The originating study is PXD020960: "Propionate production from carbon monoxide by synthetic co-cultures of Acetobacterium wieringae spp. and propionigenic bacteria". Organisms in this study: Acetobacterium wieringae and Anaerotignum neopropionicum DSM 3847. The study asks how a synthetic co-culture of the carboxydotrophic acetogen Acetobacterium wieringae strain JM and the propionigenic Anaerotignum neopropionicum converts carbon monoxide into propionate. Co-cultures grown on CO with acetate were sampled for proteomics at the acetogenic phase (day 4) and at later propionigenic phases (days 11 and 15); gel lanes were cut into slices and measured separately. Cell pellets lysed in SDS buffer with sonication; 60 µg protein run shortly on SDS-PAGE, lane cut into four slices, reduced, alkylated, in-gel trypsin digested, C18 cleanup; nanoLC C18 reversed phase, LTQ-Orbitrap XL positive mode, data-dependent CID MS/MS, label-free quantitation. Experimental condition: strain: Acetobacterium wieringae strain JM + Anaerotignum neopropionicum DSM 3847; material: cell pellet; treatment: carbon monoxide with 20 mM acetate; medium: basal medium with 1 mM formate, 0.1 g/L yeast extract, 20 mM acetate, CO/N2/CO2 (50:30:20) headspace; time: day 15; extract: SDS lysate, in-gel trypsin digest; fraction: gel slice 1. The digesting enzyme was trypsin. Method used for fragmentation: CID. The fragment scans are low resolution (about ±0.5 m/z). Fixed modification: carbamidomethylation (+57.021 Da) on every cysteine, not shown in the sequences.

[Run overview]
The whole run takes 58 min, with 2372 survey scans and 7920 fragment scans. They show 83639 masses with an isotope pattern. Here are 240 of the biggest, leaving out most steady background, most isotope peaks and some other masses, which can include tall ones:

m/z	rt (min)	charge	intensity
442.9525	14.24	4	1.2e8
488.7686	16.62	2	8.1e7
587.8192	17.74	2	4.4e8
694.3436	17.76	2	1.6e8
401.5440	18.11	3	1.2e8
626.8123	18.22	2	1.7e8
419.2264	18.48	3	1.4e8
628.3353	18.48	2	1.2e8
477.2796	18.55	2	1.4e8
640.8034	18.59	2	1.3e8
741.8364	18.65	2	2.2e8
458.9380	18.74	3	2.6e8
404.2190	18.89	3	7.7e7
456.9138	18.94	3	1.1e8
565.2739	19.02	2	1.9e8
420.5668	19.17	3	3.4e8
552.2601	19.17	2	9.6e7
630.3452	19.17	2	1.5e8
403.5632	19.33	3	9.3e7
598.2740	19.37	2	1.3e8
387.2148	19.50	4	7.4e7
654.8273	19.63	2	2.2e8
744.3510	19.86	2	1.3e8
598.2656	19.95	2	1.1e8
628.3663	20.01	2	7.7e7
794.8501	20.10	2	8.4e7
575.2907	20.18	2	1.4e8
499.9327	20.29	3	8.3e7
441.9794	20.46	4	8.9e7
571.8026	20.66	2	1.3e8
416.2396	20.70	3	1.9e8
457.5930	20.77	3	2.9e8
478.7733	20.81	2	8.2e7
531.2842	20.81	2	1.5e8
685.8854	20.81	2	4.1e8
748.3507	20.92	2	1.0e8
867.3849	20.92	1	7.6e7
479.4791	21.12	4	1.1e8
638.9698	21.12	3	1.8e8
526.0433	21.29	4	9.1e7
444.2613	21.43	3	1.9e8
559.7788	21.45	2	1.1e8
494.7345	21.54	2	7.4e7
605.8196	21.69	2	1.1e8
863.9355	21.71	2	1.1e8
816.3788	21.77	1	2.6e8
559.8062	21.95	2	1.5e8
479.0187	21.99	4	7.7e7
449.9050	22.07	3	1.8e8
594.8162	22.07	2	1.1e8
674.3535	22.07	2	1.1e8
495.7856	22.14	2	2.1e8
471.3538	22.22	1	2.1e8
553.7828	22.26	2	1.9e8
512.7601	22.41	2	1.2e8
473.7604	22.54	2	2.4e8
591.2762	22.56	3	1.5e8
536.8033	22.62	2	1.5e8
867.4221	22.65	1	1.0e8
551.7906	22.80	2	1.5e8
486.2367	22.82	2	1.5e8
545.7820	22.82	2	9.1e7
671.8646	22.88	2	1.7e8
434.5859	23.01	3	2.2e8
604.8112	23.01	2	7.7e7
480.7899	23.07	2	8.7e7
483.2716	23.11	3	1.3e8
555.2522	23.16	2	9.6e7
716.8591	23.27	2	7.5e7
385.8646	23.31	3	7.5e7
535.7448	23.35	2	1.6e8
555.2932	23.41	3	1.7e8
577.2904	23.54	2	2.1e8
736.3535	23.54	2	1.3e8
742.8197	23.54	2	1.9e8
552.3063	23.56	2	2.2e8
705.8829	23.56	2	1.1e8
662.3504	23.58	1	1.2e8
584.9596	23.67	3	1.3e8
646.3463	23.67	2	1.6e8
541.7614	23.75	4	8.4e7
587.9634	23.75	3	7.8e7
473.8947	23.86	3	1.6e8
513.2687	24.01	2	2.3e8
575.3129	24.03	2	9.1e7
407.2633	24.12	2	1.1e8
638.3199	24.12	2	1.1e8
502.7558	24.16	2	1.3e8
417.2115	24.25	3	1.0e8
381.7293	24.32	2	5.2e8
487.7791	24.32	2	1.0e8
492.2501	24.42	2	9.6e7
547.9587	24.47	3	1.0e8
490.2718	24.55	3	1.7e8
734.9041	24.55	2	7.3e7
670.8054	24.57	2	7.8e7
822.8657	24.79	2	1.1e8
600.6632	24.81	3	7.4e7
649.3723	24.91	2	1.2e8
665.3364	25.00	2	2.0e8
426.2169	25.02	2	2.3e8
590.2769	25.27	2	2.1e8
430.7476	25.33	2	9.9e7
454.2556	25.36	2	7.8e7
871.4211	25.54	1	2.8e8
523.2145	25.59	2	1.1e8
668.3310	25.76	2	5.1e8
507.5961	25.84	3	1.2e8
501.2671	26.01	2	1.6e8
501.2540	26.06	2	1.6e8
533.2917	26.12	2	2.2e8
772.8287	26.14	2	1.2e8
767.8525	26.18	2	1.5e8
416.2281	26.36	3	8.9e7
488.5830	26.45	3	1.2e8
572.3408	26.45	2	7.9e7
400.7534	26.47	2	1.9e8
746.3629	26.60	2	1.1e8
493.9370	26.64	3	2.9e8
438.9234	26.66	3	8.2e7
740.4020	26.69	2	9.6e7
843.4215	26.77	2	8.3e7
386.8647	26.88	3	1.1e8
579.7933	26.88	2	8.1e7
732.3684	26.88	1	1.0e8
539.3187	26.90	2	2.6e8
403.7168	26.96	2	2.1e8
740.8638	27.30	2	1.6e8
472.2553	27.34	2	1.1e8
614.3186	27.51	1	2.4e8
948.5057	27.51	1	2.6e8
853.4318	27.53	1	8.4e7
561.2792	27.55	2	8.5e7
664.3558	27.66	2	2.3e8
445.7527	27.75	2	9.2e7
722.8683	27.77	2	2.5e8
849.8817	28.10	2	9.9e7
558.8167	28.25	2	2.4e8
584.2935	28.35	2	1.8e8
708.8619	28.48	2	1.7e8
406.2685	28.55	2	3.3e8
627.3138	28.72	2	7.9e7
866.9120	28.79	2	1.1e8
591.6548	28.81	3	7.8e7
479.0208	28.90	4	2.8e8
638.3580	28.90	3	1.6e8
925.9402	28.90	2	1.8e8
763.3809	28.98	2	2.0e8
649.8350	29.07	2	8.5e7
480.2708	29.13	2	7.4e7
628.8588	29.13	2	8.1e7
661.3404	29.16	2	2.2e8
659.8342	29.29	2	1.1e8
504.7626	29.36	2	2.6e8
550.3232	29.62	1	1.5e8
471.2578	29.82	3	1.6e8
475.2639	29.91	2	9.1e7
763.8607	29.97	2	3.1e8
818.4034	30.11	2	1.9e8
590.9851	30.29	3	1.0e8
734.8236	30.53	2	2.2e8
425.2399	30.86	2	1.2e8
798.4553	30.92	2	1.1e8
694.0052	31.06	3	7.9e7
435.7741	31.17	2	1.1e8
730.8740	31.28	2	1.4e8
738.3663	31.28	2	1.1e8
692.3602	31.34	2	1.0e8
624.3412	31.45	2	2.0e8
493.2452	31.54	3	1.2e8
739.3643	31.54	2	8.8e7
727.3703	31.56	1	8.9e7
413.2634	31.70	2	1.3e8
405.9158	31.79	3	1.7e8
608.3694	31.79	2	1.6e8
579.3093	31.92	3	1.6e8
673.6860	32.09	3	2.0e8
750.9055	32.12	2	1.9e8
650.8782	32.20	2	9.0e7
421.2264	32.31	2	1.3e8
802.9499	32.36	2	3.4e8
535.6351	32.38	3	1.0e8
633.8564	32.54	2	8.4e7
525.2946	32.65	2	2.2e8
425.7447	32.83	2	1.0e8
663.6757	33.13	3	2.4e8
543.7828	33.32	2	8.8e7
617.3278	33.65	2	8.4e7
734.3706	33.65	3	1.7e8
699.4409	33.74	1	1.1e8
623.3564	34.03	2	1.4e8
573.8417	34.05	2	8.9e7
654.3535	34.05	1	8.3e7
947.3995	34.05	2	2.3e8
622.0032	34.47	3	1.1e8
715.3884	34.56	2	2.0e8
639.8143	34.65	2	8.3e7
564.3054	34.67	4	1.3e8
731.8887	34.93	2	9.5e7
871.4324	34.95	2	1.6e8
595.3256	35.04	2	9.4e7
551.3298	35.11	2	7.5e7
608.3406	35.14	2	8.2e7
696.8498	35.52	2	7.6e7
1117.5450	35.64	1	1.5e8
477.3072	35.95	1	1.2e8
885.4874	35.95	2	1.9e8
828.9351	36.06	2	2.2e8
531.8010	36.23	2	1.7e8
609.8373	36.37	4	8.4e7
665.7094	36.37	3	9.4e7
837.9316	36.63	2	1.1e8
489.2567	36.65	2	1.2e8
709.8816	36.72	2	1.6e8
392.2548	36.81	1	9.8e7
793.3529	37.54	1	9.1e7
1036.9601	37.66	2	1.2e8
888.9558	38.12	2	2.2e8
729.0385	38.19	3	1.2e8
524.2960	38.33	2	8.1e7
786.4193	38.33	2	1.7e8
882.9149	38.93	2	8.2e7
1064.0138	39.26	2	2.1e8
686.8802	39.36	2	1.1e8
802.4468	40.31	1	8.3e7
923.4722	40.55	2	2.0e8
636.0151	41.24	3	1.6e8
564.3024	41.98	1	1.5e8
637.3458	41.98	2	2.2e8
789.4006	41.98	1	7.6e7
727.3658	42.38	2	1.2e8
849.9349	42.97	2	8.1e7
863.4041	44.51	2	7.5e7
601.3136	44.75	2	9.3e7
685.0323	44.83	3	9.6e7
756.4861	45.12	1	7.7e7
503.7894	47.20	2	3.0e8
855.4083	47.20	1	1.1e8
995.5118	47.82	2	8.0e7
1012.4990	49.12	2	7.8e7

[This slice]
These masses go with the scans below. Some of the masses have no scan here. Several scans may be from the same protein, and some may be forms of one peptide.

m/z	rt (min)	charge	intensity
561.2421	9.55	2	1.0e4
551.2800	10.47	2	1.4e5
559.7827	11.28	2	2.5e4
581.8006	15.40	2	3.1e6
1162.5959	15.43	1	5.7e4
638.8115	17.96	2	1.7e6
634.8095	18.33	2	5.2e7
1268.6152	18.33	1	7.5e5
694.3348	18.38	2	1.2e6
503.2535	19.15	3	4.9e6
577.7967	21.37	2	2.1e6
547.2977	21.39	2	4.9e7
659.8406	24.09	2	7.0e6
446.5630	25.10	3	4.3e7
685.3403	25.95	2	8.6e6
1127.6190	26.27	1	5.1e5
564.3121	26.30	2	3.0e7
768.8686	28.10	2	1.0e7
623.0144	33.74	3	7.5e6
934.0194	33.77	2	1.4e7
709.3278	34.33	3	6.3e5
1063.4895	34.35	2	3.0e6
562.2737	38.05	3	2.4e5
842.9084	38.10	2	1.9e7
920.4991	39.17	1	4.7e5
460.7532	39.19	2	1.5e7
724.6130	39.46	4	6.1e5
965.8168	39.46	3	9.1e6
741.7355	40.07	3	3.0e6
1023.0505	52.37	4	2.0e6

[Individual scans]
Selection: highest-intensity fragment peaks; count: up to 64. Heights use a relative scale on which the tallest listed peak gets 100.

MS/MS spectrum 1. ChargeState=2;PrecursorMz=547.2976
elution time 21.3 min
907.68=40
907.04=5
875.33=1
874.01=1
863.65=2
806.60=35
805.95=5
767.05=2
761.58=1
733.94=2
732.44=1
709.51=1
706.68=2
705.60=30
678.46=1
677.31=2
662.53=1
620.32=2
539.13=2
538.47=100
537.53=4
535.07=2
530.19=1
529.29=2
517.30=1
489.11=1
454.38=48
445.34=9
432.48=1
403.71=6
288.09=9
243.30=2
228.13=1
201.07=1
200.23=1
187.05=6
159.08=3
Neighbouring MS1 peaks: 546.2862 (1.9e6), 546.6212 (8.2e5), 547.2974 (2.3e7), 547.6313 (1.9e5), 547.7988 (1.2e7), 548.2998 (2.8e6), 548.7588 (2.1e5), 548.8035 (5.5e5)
Fragment assignments:
m/z 806.60: y8
m/z 403.71: y8(2+)
m/z 907.68: y9
m/z 454.38: y9(2+)
m/z 187.05: b2
m/z 288.09: b3
m/z 445.34: y9-18(2+)
m/z 159.08: a2
m/z 538.47: parent-18(2+)
Peptide: SVTPTFVAGSK (toss-up)
Protein: Clostridial hydrophobic W (FXB42_07820, A0A5D0WNU2, Acetobacterium wieringae), if the peptide is right

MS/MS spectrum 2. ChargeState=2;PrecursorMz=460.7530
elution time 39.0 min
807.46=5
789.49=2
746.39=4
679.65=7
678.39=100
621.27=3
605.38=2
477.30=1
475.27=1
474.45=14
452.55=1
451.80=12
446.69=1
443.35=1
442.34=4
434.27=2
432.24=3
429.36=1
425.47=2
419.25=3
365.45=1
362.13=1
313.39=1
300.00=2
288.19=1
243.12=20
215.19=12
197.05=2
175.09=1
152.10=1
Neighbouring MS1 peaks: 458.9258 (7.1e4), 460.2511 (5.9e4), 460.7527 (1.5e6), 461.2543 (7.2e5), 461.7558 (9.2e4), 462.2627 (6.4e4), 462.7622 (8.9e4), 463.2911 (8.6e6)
Fragment assignments:
m/z 175.09: y1
m/z 288.19: y2
m/z 474.45: y3
m/z 621.27: y4
m/z 678.39: y5
m/z 807.46: y6
m/z 243.12: b2
m/z 746.39: b6
m/z 215.19: a2
m/z 419.25: a4
m/z 451.80: parent-18(2+)
m/z 475.27: y3+i
Peptide: LEGFWIR (near certain)
Protein: Clostridial hydrophobic W (FXB42_07820, A0A5D0WNU2, Acetobacterium wieringae)

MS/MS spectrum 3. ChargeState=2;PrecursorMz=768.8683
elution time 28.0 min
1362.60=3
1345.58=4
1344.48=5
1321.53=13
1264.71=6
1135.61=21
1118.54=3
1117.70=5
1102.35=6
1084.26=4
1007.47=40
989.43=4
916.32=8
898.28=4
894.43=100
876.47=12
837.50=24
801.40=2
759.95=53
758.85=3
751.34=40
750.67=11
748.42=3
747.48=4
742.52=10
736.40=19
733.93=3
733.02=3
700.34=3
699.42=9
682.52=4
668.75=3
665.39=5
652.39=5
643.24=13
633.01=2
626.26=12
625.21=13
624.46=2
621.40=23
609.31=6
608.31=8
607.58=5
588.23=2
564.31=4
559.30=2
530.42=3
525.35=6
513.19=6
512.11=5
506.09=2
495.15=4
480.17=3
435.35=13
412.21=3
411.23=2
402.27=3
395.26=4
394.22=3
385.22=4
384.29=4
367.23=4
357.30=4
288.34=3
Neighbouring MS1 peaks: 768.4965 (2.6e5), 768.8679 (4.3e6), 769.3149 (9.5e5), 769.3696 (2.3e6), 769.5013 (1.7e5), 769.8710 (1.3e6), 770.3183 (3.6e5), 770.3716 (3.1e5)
Fragment assignments:
m/z 288.34: y2
m/z 435.35: y3
m/z 564.31: y4
m/z 621.40: y5
m/z 736.40: y6
m/z 837.50: y7
m/z 894.43: y8
m/z 1007.47: y9
m/z 1135.61: y10
m/z 1264.71: y11
m/z 633.01: y11(2+)
m/z 1321.53: y12
m/z 402.27: b4
m/z 530.42: b5
m/z 643.24: b6
m/z 801.40: b8
m/z 916.32: b9
m/z 1102.35: b11
m/z 1362.60: b13
m/z 876.47: y8-18
m/z 989.43: y9-18
m/z 1117.70: y10-18
m/z 384.29: b4-18
m/z 512.11: b5-18
m/z 513.19: b5-17
m/z 625.21: b6-18
m/z 898.28: b9-18
m/z 1344.48: b13-18
m/z 759.95: parent-18(2+)
Peptide: TNGEQLGTDGEFLR (near certain)
Protein: Clostridial hydrophobic W (FXB42_07820, A0A5D0WNU2, Acetobacterium wieringae)

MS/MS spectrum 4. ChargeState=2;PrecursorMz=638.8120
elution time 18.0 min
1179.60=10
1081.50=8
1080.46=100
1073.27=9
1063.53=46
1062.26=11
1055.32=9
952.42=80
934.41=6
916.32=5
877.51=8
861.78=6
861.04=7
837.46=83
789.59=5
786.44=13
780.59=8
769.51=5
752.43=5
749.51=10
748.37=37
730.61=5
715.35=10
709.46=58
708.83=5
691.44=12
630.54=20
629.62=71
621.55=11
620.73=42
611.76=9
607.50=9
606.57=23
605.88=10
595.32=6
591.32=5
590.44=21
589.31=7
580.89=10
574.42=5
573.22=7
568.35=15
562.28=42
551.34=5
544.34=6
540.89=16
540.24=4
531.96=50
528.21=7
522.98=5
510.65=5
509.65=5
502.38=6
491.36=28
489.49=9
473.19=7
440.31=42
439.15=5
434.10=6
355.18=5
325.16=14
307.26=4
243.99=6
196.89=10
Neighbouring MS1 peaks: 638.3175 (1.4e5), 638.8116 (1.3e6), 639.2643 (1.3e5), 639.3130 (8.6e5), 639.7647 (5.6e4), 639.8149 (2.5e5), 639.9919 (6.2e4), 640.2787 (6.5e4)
Fragment assignments:
m/z 491.36: y5
m/z 562.28: y6
m/z 709.46: y7
m/z 355.18: y7(2+)
m/z 780.59: y8
m/z 837.46: y9
m/z 952.42: y10
m/z 1080.46: y11
m/z 540.89: y11(2+)
m/z 1179.60: y12
m/z 590.44: y12(2+)
m/z 325.16: b3
m/z 440.31: b4
m/z 568.35: b6
m/z 715.35: b7
m/z 786.44: b8
m/z 473.19: y5-18
m/z 544.34: y6-18
m/z 691.44: y7-18
m/z 934.41: y10-18
m/z 1063.53: y11-17
m/z 531.96: y11-18(2+)
m/z 307.26: b3-18
m/z 551.34: b6-17
m/z 769.51: b8-17
m/z 629.62: parent-18(2+)
m/z 1081.50: y11+i
Peptide: PVQDGAFAGTEGK (near certain)
Protein: Clostridial hydrophobic W (FXB42_07820, A0A5D0WNU2, Acetobacterium wieringae)

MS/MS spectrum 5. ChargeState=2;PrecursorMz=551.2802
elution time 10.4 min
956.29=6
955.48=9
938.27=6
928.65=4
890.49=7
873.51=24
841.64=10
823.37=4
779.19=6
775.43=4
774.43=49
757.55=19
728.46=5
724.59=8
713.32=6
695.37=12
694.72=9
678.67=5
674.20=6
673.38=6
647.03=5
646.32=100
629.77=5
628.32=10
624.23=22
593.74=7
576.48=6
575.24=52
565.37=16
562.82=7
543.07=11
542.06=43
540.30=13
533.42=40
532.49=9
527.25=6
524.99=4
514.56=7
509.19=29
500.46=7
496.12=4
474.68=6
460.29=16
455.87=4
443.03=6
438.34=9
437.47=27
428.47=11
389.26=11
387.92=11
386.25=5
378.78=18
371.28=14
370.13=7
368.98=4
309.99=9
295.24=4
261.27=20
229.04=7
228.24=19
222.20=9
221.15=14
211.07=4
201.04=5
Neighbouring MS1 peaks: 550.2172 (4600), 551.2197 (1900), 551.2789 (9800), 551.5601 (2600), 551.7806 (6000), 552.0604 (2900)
Fragment assignments:
m/z 261.27: y2
m/z 389.26: y3
m/z 460.29: y4
m/z 575.24: y5
m/z 646.32: y6
m/z 774.43: y7
m/z 387.92: y7(2+)
m/z 873.51: y8
m/z 437.47: y8(2+)
m/z 527.25: b5
m/z 713.32: b7
m/z 955.48: b9
m/z 371.28: y3-18
m/z 628.32: y6-18
m/z 211.07: b2-18
m/z 695.37: b7-18
m/z 823.37: b8-18
m/z 542.06: parent-18(2+)
m/z 775.43: y7+i
m/z 956.29: b9+i
Peptide: EVVQADAQNK (near certain)
Protein: Clostridial hydrophobic W (FXB42_07820, A0A5D0WNU2, Acetobacterium wieringae)

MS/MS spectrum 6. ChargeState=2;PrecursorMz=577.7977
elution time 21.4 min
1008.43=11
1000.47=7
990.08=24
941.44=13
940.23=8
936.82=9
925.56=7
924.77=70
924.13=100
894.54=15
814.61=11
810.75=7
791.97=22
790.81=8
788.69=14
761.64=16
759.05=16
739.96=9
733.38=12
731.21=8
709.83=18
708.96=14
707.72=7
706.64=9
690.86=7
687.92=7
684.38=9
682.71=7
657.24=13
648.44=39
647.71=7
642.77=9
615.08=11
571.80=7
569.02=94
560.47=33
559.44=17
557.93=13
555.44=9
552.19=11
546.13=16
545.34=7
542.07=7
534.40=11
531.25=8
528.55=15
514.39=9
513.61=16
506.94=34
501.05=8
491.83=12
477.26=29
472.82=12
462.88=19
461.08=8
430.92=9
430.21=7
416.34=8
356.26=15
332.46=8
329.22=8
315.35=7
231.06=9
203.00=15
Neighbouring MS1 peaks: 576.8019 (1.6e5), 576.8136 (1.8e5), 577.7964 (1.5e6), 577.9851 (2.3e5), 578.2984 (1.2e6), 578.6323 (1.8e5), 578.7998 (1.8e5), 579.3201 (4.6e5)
Fragment assignments:
m/z 332.46: y3
m/z 534.40: y5
m/z 648.44: y6
m/z 761.64: y7
m/z 924.77: y8
m/z 462.88: y8(2+)
m/z 528.55: y9(2+)
m/z 231.06: b2
m/z 894.54: b8
m/z 1008.43: b9
m/z 315.35: y3-17
m/z 416.34: y4-17
m/z 569.02: parent-18(2+)
Peptide: VMYLNTTANK (near certain)
Protein: Clostridial hydrophobic W (FXB42_07820, A0A5D0WNU2, Acetobacterium wieringae)

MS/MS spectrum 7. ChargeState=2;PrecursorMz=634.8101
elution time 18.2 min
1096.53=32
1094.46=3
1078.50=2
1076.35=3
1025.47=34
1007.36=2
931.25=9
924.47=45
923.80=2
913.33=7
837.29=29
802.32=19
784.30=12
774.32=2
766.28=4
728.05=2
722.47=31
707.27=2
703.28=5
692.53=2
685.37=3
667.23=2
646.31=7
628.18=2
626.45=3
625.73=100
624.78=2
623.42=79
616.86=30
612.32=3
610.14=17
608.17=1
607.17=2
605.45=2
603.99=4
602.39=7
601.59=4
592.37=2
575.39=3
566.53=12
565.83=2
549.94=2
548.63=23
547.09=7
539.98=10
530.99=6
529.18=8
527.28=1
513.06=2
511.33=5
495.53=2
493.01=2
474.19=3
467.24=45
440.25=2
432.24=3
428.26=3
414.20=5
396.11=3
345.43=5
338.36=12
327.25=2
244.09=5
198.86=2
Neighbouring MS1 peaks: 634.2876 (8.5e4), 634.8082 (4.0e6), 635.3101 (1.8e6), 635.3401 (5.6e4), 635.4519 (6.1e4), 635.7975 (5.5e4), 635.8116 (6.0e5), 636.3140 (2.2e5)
Fragment assignments:
m/z 338.36: y2
m/z 467.24: y3
m/z 566.53: y4
m/z 623.42: y5
m/z 722.47: y6
m/z 837.29: y7
m/z 924.47: y8
m/z 1025.47: y9
m/z 1096.53: y10
m/z 548.63: y10(2+)
m/z 244.09: b3
m/z 432.24: b5
m/z 547.09: b6
m/z 646.31: b7
m/z 703.28: b8
m/z 802.32: b9
m/z 931.25: b10
m/z 1094.46: b11
m/z 539.98: y10-18(2+)
m/z 327.25: b4-18
m/z 414.20: b5-18
m/z 529.18: b6-18
m/z 685.37: b8-18
m/z 784.30: b9-18
m/z 913.33: b10-18
m/z 625.73: parent-18(2+)
Peptide: TAATSDVGVEYR (near certain)
Protein: Clostridial hydrophobic W (FXB42_07820, A0A5D0WNU2, Acetobacterium wieringae)

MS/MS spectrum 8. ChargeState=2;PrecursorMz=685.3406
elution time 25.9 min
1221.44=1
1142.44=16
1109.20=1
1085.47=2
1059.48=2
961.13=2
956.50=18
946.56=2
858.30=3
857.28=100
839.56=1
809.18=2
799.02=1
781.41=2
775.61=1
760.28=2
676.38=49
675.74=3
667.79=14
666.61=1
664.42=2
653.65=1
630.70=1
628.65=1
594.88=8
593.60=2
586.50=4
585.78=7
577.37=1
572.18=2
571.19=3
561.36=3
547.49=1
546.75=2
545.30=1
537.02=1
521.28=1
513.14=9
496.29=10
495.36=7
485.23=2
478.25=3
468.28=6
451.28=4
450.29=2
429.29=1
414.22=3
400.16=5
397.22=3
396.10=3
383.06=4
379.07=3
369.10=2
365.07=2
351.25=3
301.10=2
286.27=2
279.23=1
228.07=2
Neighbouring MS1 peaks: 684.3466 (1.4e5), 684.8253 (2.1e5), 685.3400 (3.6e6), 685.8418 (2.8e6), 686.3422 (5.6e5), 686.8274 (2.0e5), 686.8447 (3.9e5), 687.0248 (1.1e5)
Fragment assignments:
m/z 561.36: y4
m/z 857.28: y8
m/z 956.50: y9
m/z 1085.47: y10
m/z 1142.44: y11
m/z 414.22: b4
m/z 513.14: b5
m/z 396.10: b4-18
m/z 495.36: b5-18
m/z 496.29: b5-17
m/z 664.42: b7-17
m/z 485.23: a5
m/z 781.41: a9
m/z 676.38: parent-18(2+)
m/z 858.30: y8+i
Peptide: LNGEVPAGAHIEY (near certain)
Protein: Clostridial hydrophobic W (FXB42_07820, A0A5D0WNU2, Acetobacterium wieringae)

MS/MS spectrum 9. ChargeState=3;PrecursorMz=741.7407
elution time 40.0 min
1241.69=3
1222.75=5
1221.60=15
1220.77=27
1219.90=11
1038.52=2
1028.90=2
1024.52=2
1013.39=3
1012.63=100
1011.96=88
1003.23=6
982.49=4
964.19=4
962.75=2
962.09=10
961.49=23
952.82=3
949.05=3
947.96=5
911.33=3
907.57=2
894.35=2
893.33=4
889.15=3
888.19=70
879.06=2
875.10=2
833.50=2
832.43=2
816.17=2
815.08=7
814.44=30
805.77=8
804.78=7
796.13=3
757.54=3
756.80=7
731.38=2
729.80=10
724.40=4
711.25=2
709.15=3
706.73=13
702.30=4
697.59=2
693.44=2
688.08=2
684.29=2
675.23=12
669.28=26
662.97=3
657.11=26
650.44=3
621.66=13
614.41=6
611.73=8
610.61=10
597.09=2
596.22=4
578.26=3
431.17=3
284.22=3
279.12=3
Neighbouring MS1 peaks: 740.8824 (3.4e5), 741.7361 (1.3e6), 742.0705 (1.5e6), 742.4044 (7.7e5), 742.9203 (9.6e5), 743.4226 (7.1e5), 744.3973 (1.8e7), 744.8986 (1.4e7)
Fragment assignments:
m/z 1241.69: y12
m/z 621.66: y12(2+)
m/z 657.11: y13(2+)
m/z 706.73: y14(2+)
m/z 814.44: y16(2+)
m/z 888.19: y17(2+)
m/z 961.49: y18(2+)
m/z 1011.96: y19(2+)
m/z 596.22: b5
m/z 711.25: b6
m/z 982.49: b9
m/z 669.28: y19-18(3+)
m/z 431.17: b4-18
m/z 578.26: b5-18
m/z 675.23: y19(3+) or b13-18(2+)
m/z 805.77: y16-18(2+) or y16-17(2+)
Peptide: TVTFFDTVAPTVSKVEVTGPK (near certain)
Protein: Clostridial hydrophobic W (FXB42_07820, A0A5D0WNU2, Acetobacterium wieringae)

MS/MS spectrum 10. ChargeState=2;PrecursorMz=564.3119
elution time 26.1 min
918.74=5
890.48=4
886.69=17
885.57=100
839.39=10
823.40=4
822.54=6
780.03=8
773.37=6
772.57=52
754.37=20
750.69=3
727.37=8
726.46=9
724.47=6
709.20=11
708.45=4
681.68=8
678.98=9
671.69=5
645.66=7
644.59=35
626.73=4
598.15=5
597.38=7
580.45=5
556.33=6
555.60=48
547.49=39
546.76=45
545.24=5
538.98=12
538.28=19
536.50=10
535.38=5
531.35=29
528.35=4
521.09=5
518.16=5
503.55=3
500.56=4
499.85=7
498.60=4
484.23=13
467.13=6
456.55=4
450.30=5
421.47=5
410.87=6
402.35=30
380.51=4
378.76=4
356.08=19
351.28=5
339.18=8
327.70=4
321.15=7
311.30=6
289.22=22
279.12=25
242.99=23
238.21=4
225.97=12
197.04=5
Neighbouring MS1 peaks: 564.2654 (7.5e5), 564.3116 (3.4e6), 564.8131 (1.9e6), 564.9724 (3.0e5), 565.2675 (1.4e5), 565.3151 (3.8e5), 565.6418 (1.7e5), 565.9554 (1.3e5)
Fragment assignments:
m/z 289.22: y2
m/z 402.35: y3
m/z 531.35: y4
m/z 644.59: y5
m/z 772.57: y6
m/z 885.57: y7
m/z 242.99: b2
m/z 356.08: b3
m/z 484.23: b4
m/z 597.38: b5
m/z 726.46: b6
m/z 839.39: b7
m/z 225.97: b2-17
m/z 339.18: b3-17
m/z 580.45: b5-17
m/z 708.45: b6-18
m/z 822.54: b7-17
m/z 555.60: parent-18(2+)
m/z 645.66: y5+i
m/z 823.40: b7-17+i
m/z 886.69: y7+i
Peptide: NQLQLELNR (near certain)
Protein: Clostridial hydrophobic W (FXB42_07820, A0A5D0WNU2, Acetobacterium wieringae)

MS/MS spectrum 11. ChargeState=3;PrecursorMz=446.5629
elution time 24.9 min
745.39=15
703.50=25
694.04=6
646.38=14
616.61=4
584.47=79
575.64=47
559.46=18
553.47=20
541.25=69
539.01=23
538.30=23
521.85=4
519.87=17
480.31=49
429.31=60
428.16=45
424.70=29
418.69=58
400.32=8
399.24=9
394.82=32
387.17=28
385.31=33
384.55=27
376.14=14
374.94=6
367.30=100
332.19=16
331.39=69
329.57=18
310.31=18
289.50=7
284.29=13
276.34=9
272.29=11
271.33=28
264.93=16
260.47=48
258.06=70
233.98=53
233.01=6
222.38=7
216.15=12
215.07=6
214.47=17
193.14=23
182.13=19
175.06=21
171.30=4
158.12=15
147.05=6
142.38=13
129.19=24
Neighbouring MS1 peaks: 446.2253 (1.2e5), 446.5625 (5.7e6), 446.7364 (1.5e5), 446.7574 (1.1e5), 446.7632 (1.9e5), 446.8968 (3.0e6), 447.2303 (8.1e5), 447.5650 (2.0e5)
Fragment assignments: none
Peptide: no reliable match

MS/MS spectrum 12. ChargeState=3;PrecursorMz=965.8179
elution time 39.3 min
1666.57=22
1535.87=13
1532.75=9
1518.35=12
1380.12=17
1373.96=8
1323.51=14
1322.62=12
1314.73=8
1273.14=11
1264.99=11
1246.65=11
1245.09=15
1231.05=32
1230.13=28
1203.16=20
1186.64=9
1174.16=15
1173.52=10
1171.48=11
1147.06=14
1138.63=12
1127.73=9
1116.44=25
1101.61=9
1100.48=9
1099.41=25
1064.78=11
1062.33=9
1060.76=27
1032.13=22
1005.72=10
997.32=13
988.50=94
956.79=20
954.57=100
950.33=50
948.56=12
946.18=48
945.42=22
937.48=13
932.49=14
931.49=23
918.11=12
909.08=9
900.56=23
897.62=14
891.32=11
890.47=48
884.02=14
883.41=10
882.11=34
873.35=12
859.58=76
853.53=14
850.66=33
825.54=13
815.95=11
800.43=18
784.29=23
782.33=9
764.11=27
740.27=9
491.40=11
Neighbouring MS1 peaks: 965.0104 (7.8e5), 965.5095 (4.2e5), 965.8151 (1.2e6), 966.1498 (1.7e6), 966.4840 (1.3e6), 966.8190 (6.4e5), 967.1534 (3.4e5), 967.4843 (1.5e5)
Fragment assignments:
m/z 491.40: y5
m/z 931.49: y9
m/z 988.50: y10
m/z 1116.44: y11
m/z 950.33: y18(2+)
m/z 1173.52: y22(2+)
m/z 1231.05: y23(2+)
m/z 997.32: b9
m/z 1322.62: b12
m/z 890.47: b16(2+)
m/z 954.57: b17(2+)
m/z 1203.16: b22(2+)
m/z 1273.14: b24-18(2+)
m/z 932.49: y9+i
Peptide: GHIQNIGNYPLDGTWIQGPTELGTEGK (very likely)
Protein: Clostridial hydrophobic W (FXB42_07820, A0A5D0WNU2, Acetobacterium wieringae)

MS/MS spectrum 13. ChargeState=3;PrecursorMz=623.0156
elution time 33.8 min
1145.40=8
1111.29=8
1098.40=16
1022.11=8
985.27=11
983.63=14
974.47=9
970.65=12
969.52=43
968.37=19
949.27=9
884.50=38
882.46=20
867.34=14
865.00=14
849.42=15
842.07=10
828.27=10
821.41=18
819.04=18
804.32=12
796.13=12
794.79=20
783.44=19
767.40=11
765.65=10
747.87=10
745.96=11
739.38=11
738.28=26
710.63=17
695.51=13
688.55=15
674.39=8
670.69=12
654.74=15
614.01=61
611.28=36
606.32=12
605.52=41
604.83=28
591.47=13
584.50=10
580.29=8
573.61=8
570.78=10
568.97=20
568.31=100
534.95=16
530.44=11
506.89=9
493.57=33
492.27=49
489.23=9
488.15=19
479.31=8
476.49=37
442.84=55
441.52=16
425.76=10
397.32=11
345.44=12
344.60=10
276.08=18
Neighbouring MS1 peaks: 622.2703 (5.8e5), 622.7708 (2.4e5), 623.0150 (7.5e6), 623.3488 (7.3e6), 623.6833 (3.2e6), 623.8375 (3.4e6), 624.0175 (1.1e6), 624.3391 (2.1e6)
Fragment assignments:
m/z 688.55: y6
m/z 884.50: y8
m/z 442.84: y8(2+)
m/z 493.57: y9(2+)
m/z 828.27: y17(2+)
m/z 783.44: b9
m/z 882.46: b10
m/z 983.63: b11
m/z 492.27: b11(2+)
m/z 804.32: b17(2+)
Peptide: VLSNGALGAVTPVLQADNK (very likely)
Protein: Clostridial hydrophobic W (FXB42_07820, A0A5D0WNU2, Acetobacterium wieringae)

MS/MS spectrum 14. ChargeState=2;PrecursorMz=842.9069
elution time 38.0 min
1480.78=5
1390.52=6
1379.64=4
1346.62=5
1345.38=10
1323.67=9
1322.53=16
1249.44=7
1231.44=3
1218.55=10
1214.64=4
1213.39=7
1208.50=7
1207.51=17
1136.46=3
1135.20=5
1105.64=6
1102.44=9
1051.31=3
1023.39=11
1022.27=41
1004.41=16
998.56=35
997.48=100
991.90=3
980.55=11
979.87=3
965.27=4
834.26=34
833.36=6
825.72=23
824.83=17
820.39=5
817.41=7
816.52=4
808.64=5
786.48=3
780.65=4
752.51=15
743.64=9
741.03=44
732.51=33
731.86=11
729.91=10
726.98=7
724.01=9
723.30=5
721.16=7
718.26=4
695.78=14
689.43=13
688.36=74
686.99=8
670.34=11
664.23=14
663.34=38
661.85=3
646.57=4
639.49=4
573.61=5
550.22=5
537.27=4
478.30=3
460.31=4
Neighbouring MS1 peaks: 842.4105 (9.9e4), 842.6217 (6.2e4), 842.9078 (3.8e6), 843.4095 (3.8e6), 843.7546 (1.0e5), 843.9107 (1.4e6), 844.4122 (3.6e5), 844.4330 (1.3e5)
Fragment assignments:
m/z 688.36: y6
m/z 965.27: y8
m/z 1022.27: y9
m/z 1249.44: y11
m/z 550.22: b5
m/z 663.34: b6
m/z 997.48: b9
m/z 1207.51: b11
m/z 1322.53: b12
m/z 1379.64: b13
m/z 1480.78: b14
m/z 741.03: b14(2+)
m/z 670.34: y6-18
m/z 833.36: y7-18
m/z 1004.41: y9-18
m/z 1231.44: y11-18
m/z 817.41: b8-17
m/z 980.55: b9-17
m/z 664.23: b6+i
m/z 689.43: y6+i
m/z 998.56: b9+i
m/z 1023.39: y9+i
m/z 1208.50: b11+i
m/z 1323.67: b12+i
Peptide: GHIQNIGNYPLDGTW (near certain)
Protein: Clostridial hydrophobic W (FXB42_07820, A0A5D0WNU2, Acetobacterium wieringae)

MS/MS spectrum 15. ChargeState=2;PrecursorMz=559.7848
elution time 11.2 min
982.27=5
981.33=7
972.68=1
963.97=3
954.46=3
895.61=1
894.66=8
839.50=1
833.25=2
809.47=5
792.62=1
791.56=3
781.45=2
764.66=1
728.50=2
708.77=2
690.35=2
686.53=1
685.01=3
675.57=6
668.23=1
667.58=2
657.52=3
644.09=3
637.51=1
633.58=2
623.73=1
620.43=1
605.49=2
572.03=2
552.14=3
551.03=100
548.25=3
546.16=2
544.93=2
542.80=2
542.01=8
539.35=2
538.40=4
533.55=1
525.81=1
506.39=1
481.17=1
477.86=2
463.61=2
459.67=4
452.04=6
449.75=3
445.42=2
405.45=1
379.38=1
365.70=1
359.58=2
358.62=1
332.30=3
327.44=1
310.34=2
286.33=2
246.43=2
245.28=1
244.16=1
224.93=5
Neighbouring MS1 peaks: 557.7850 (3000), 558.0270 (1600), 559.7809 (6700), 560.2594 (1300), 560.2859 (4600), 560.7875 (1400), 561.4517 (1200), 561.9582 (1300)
Fragment assignments:
m/z 981.33: y9
m/z 224.93: b2
m/z 452.04: b4
m/z 809.47: b8
m/z 548.25: b5-18
m/z 954.46: b9-18
m/z 551.03: parent-18(2+)
m/z 982.27: y9+i
Peptide: HSINNAATYK (near certain)
Protein: Clostridial hydrophobic W (FXB42_07820, A0A5D0WNU2, Acetobacterium wieringae)

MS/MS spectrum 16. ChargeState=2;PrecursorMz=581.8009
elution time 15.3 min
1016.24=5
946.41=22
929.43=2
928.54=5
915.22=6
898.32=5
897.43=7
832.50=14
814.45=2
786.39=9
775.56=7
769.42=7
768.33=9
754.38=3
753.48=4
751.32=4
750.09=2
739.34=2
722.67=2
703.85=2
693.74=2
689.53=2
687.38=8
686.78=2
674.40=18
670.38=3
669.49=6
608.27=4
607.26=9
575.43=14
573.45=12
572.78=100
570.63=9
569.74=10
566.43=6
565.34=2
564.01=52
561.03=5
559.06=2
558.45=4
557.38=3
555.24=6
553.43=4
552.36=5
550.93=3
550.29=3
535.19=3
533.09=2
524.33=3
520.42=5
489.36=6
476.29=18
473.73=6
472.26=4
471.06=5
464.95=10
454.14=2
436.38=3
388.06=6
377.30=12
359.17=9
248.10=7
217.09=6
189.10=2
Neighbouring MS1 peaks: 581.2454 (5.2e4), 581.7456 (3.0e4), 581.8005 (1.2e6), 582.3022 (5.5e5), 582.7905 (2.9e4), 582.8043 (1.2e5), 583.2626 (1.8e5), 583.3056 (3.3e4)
Fragment assignments:
m/z 248.10: y2
m/z 377.30: y3
m/z 476.29: y4
m/z 575.43: y5
m/z 674.40: y6
m/z 775.56: y7
m/z 832.50: y8
m/z 946.41: y9
m/z 217.09: b2
m/z 388.06: b4
m/z 489.36: b5
m/z 687.38: b7
m/z 786.39: b8
m/z 359.17: y3-18
m/z 557.38: y5-18
m/z 814.45: y8-18
m/z 928.54: y9-18
m/z 464.95: y9-18(2+)
m/z 669.49: b7-18
m/z 768.33: b8-18
m/z 897.43: b9-18
m/z 189.10: a2
m/z 572.78: parent-18(2+)
Peptide: DTNGTVVVETK (near certain)
Protein: Clostridial hydrophobic W (FXB42_07820, A0A5D0WNU2, Acetobacterium wieringae)

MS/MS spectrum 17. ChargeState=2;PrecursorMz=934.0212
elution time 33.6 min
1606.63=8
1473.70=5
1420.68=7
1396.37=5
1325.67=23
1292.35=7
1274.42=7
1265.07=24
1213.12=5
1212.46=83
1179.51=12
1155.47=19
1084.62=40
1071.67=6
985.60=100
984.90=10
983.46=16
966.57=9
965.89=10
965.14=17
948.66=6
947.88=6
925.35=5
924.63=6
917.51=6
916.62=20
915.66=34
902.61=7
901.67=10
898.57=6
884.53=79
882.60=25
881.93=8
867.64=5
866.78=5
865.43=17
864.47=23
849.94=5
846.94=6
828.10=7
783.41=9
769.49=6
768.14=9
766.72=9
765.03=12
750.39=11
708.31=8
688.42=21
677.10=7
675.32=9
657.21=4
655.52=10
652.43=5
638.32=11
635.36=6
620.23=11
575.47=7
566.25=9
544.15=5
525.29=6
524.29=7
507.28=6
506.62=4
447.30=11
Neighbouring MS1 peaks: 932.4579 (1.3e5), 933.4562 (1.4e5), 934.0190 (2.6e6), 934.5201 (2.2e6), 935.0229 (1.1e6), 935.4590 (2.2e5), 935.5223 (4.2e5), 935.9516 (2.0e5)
The same neutral mass as scan 13, in a different charge state and at about the same time. Recurring here: that scan's b9, b10, b11, y6, y8 and y17(2+).
Fragment assignments:
m/z 447.30: y4
m/z 575.47: y5
m/z 688.42: y6
m/z 884.53: y8
m/z 985.60: y9
m/z 1084.62: y10
m/z 1155.47: y11
m/z 1212.46: y12
m/z 1325.67: y13
m/z 828.10: y17(2+)
m/z 655.52: b7
m/z 783.41: b9
m/z 882.60: b10
m/z 983.46: b11
m/z 1179.51: b13
m/z 1420.68: b15
m/z 769.49: y7-18
m/z 524.29: b6-18
m/z 638.32: b7-17
m/z 864.47: b10-18
m/z 966.57: b11-17
Peptide: VLSNGALGAVTPVLQADNK (near certain)
Protein: Clostridial hydrophobic W (FXB42_07820, A0A5D0WNU2, Acetobacterium wieringae)

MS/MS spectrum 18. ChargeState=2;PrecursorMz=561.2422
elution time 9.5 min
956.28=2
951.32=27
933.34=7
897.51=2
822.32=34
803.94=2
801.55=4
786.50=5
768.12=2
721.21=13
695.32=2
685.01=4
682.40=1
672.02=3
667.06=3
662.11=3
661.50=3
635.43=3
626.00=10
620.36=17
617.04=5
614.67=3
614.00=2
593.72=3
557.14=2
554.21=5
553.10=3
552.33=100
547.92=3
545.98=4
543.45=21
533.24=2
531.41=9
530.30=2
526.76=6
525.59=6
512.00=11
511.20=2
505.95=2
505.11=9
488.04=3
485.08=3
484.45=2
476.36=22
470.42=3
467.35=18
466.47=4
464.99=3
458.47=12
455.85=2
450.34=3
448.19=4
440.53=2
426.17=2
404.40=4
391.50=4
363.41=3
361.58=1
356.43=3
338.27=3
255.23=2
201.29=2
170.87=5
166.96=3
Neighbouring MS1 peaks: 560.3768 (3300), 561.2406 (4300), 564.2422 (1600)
Fragment assignments:
m/z 505.11: y4
m/z 620.36: y5
m/z 721.21: y6
m/z 822.32: y7
m/z 951.32: y8
m/z 476.36: y8(2+)
m/z 933.34: y8-18
m/z 467.35: y8-18(2+)
m/z 552.33: parent-18(2+)
m/z 505.95: y4+i
Peptide: AVETTDTTHM[Oxidation] (near certain)
Protein: Clostridial hydrophobic W (FXB42_07820, A0A5D0WNU2, Acetobacterium wieringae)

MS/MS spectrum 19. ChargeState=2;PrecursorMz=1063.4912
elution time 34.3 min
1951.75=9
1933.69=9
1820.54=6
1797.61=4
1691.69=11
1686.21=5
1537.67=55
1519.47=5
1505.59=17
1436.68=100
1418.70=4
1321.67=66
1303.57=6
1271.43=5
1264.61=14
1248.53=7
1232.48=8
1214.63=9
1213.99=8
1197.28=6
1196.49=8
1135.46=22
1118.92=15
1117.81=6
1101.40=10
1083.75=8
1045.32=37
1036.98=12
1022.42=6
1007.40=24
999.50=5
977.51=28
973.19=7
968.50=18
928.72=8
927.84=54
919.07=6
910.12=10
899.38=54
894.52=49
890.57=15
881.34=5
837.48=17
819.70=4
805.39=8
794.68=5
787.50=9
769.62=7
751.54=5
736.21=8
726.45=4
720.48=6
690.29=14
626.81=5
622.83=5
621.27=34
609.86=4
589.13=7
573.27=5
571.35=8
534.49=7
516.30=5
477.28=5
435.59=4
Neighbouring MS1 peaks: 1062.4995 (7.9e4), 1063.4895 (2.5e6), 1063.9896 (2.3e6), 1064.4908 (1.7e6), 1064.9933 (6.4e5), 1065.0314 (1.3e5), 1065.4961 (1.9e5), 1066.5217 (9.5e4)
Against scan 3, the neutral mass is about 589.25 Da heavier. Shared peaks include scan 3's y5, y6, y7, y8, y9, y10, y11 and y12. Moved by the same mass, divided by the ion's charge: that scan's b6 to 1232.48 (b12 here), b9 to 1505.59 (b15 here), b11 to 1691.69 (b17 here), b13 to 1951.75 (b19 here), y11(2+) to 927.84 (y17(2+) here).
Fragment assignments:
m/z 621.27: y5
m/z 736.21: y6
m/z 837.48: y7
m/z 894.52: y8
m/z 1007.40: y9
m/z 1135.46: y10
m/z 1264.61: y11
m/z 1321.67: y12
m/z 1436.68: y13
m/z 1537.67: y14
m/z 769.62: y14(2+)
m/z 899.38: y16(2+)
m/z 927.84: y17(2+)
m/z 977.51: y18(2+)
m/z 589.13: b6
m/z 690.29: b7
m/z 805.39: b8
m/z 1232.48: b12
m/z 1505.59: b15
m/z 1691.69: b17
m/z 1951.75: b19
m/z 1303.57: y12-18
m/z 1418.70: y13-18
m/z 890.57: y16-18(2+)
m/z 919.07: y17-18(2+)
m/z 968.50: y18-18(2+)
m/z 571.35: b6-18
m/z 1101.40: b11-18
m/z 1214.63: b12-18
m/z 1271.43: b13-18
m/z 1933.69: b19-18
Peptide: GDVGPYTN[Deamidated]GEQLGTDGEFLR (near certain)
Protein: Clostridial hydrophobic W (FXB42_07820, A0A5D0WNU2, Acetobacterium wieringae)

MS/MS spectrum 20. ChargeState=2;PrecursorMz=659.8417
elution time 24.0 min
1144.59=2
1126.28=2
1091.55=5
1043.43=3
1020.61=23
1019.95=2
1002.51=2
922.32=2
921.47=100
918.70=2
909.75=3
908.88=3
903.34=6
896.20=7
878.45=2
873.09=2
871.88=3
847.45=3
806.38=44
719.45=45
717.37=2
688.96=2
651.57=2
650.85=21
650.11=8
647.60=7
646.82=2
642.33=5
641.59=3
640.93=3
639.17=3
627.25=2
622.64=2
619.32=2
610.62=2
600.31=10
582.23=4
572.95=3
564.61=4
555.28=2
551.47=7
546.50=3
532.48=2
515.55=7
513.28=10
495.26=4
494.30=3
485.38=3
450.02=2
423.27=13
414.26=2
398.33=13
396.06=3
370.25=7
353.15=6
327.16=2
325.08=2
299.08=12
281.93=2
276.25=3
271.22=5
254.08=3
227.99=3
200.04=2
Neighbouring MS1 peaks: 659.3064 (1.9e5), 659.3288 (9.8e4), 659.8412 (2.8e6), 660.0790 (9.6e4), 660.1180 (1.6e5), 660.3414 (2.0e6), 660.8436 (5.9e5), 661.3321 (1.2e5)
Fragment assignments:
m/z 276.25: y2
m/z 423.27: y3
m/z 494.30: y4
m/z 719.45: y7
m/z 806.38: y8
m/z 921.47: y9
m/z 1020.61: y10
m/z 1091.55: y11
m/z 299.08: b4
m/z 398.33: b5
m/z 513.28: b6
m/z 600.31: b7
m/z 1043.43: b12
m/z 1002.51: y10-18
m/z 495.26: b6-18
m/z 878.45: b11-18
m/z 271.22: a4
m/z 370.25: a5
m/z 485.38: a6
m/z 650.85: parent-18(2+)
m/z 922.32: y9+i
Peptide: VGAAVDSPAGAFTR (near certain)
Protein: Clostridial hydrophobic W (FXB42_07820, A0A5D0WNU2, Acetobacterium wieringae)

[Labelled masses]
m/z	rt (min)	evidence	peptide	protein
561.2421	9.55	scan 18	AVETTDTTHM[Oxidation]	Clostridial hydrophobic W (A0A5D0WNU2)
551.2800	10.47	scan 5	EVVQADAQNK	Clostridial hydrophobic W (A0A5D0WNU2)
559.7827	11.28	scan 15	HSINNAATYK	Clostridial hydrophobic W (A0A5D0WNU2)
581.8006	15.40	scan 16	DTNGTVVVETK	Clostridial hydrophobic W (A0A5D0WNU2)
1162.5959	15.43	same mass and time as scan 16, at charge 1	DTNGTVVVETK	Clostridial hydrophobic W (A0A5D0WNU2)
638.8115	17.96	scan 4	PVQDGAFAGTEGK	Clostridial hydrophobic W (A0A5D0WNU2)
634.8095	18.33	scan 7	TAATSDVGVEYR	Clostridial hydrophobic W (A0A5D0WNU2)
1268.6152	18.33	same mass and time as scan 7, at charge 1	TAATSDVGVEYR	Clostridial hydrophobic W (A0A5D0WNU2)
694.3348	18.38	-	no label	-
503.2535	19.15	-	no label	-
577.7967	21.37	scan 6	VMYLNTTANK	Clostridial hydrophobic W (A0A5D0WNU2)
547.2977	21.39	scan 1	SVTPTFVAGSK (uncertain)	Clostridial hydrophobic W (A0A5D0WNU2), if the peptide is right
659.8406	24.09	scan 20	VGAAVDSPAGAFTR	Clostridial hydrophobic W (A0A5D0WNU2)
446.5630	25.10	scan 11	no label	-
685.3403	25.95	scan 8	LNGEVPAGAHIEY	Clostridial hydrophobic W (A0A5D0WNU2)
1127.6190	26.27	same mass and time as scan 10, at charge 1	NQLQLELNR	Clostridial hydrophobic W (A0A5D0WNU2)
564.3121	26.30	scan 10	NQLQLELNR	Clostridial hydrophobic W (A0A5D0WNU2)
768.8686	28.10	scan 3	TNGEQLGTDGEFLR	Clostridial hydrophobic W (A0A5D0WNU2)
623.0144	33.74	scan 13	VLSNGALGAVTPVLQADNK	Clostridial hydrophobic W (A0A5D0WNU2)
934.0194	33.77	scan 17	VLSNGALGAVTPVLQADNK	Clostridial hydrophobic W (A0A5D0WNU2)
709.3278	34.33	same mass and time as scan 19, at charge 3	GDVGPYTN[Deamidated]GEQLGTDGEFLR	Clostridial hydrophobic W (A0A5D0WNU2)
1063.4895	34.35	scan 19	GDVGPYTN[Deamidated]GEQLGTDGEFLR	Clostridial hydrophobic W (A0A5D0WNU2)
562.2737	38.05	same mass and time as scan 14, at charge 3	GHIQNIGNYPLDGTW	Clostridial hydrophobic W (A0A5D0WNU2)
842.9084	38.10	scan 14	GHIQNIGNYPLDGTW	Clostridial hydrophobic W (A0A5D0WNU2)
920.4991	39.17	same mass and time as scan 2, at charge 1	LEGFWIR	Clostridial hydrophobic W (A0A5D0WNU2)
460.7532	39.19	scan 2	LEGFWIR	Clostridial hydrophobic W (A0A5D0WNU2)
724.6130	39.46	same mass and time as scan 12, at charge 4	GHIQNIGNYPLDGTWIQGPTELGTEGK	Clostridial hydrophobic W (A0A5D0WNU2)
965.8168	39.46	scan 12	GHIQNIGNYPLDGTWIQGPTELGTEGK	Clostridial hydrophobic W (A0A5D0WNU2)
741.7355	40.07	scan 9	TVTFFDTVAPTVSKVEVTGPK	Clostridial hydrophobic W (A0A5D0WNU2)
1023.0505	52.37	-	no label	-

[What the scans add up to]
- Scans 2, 3, 4, 5, 6, 7, 8, 9, 10, 12, 13, 14, 15, 16, 17, 18, 19 and 20: 17 peptides of Clostridial hydrophobic W (FXB42_07820, A0A5D0WNU2, Acetobacterium wieringae). These scans cover residues 44-82, 86-105, 117-129, 163-182, 289-307, 332-342, 344-364, 478-487, 519-528, 578-587, 800-808, 900-909 and 1090-1103 of its 1113 residues. Scan 1 may belong here too.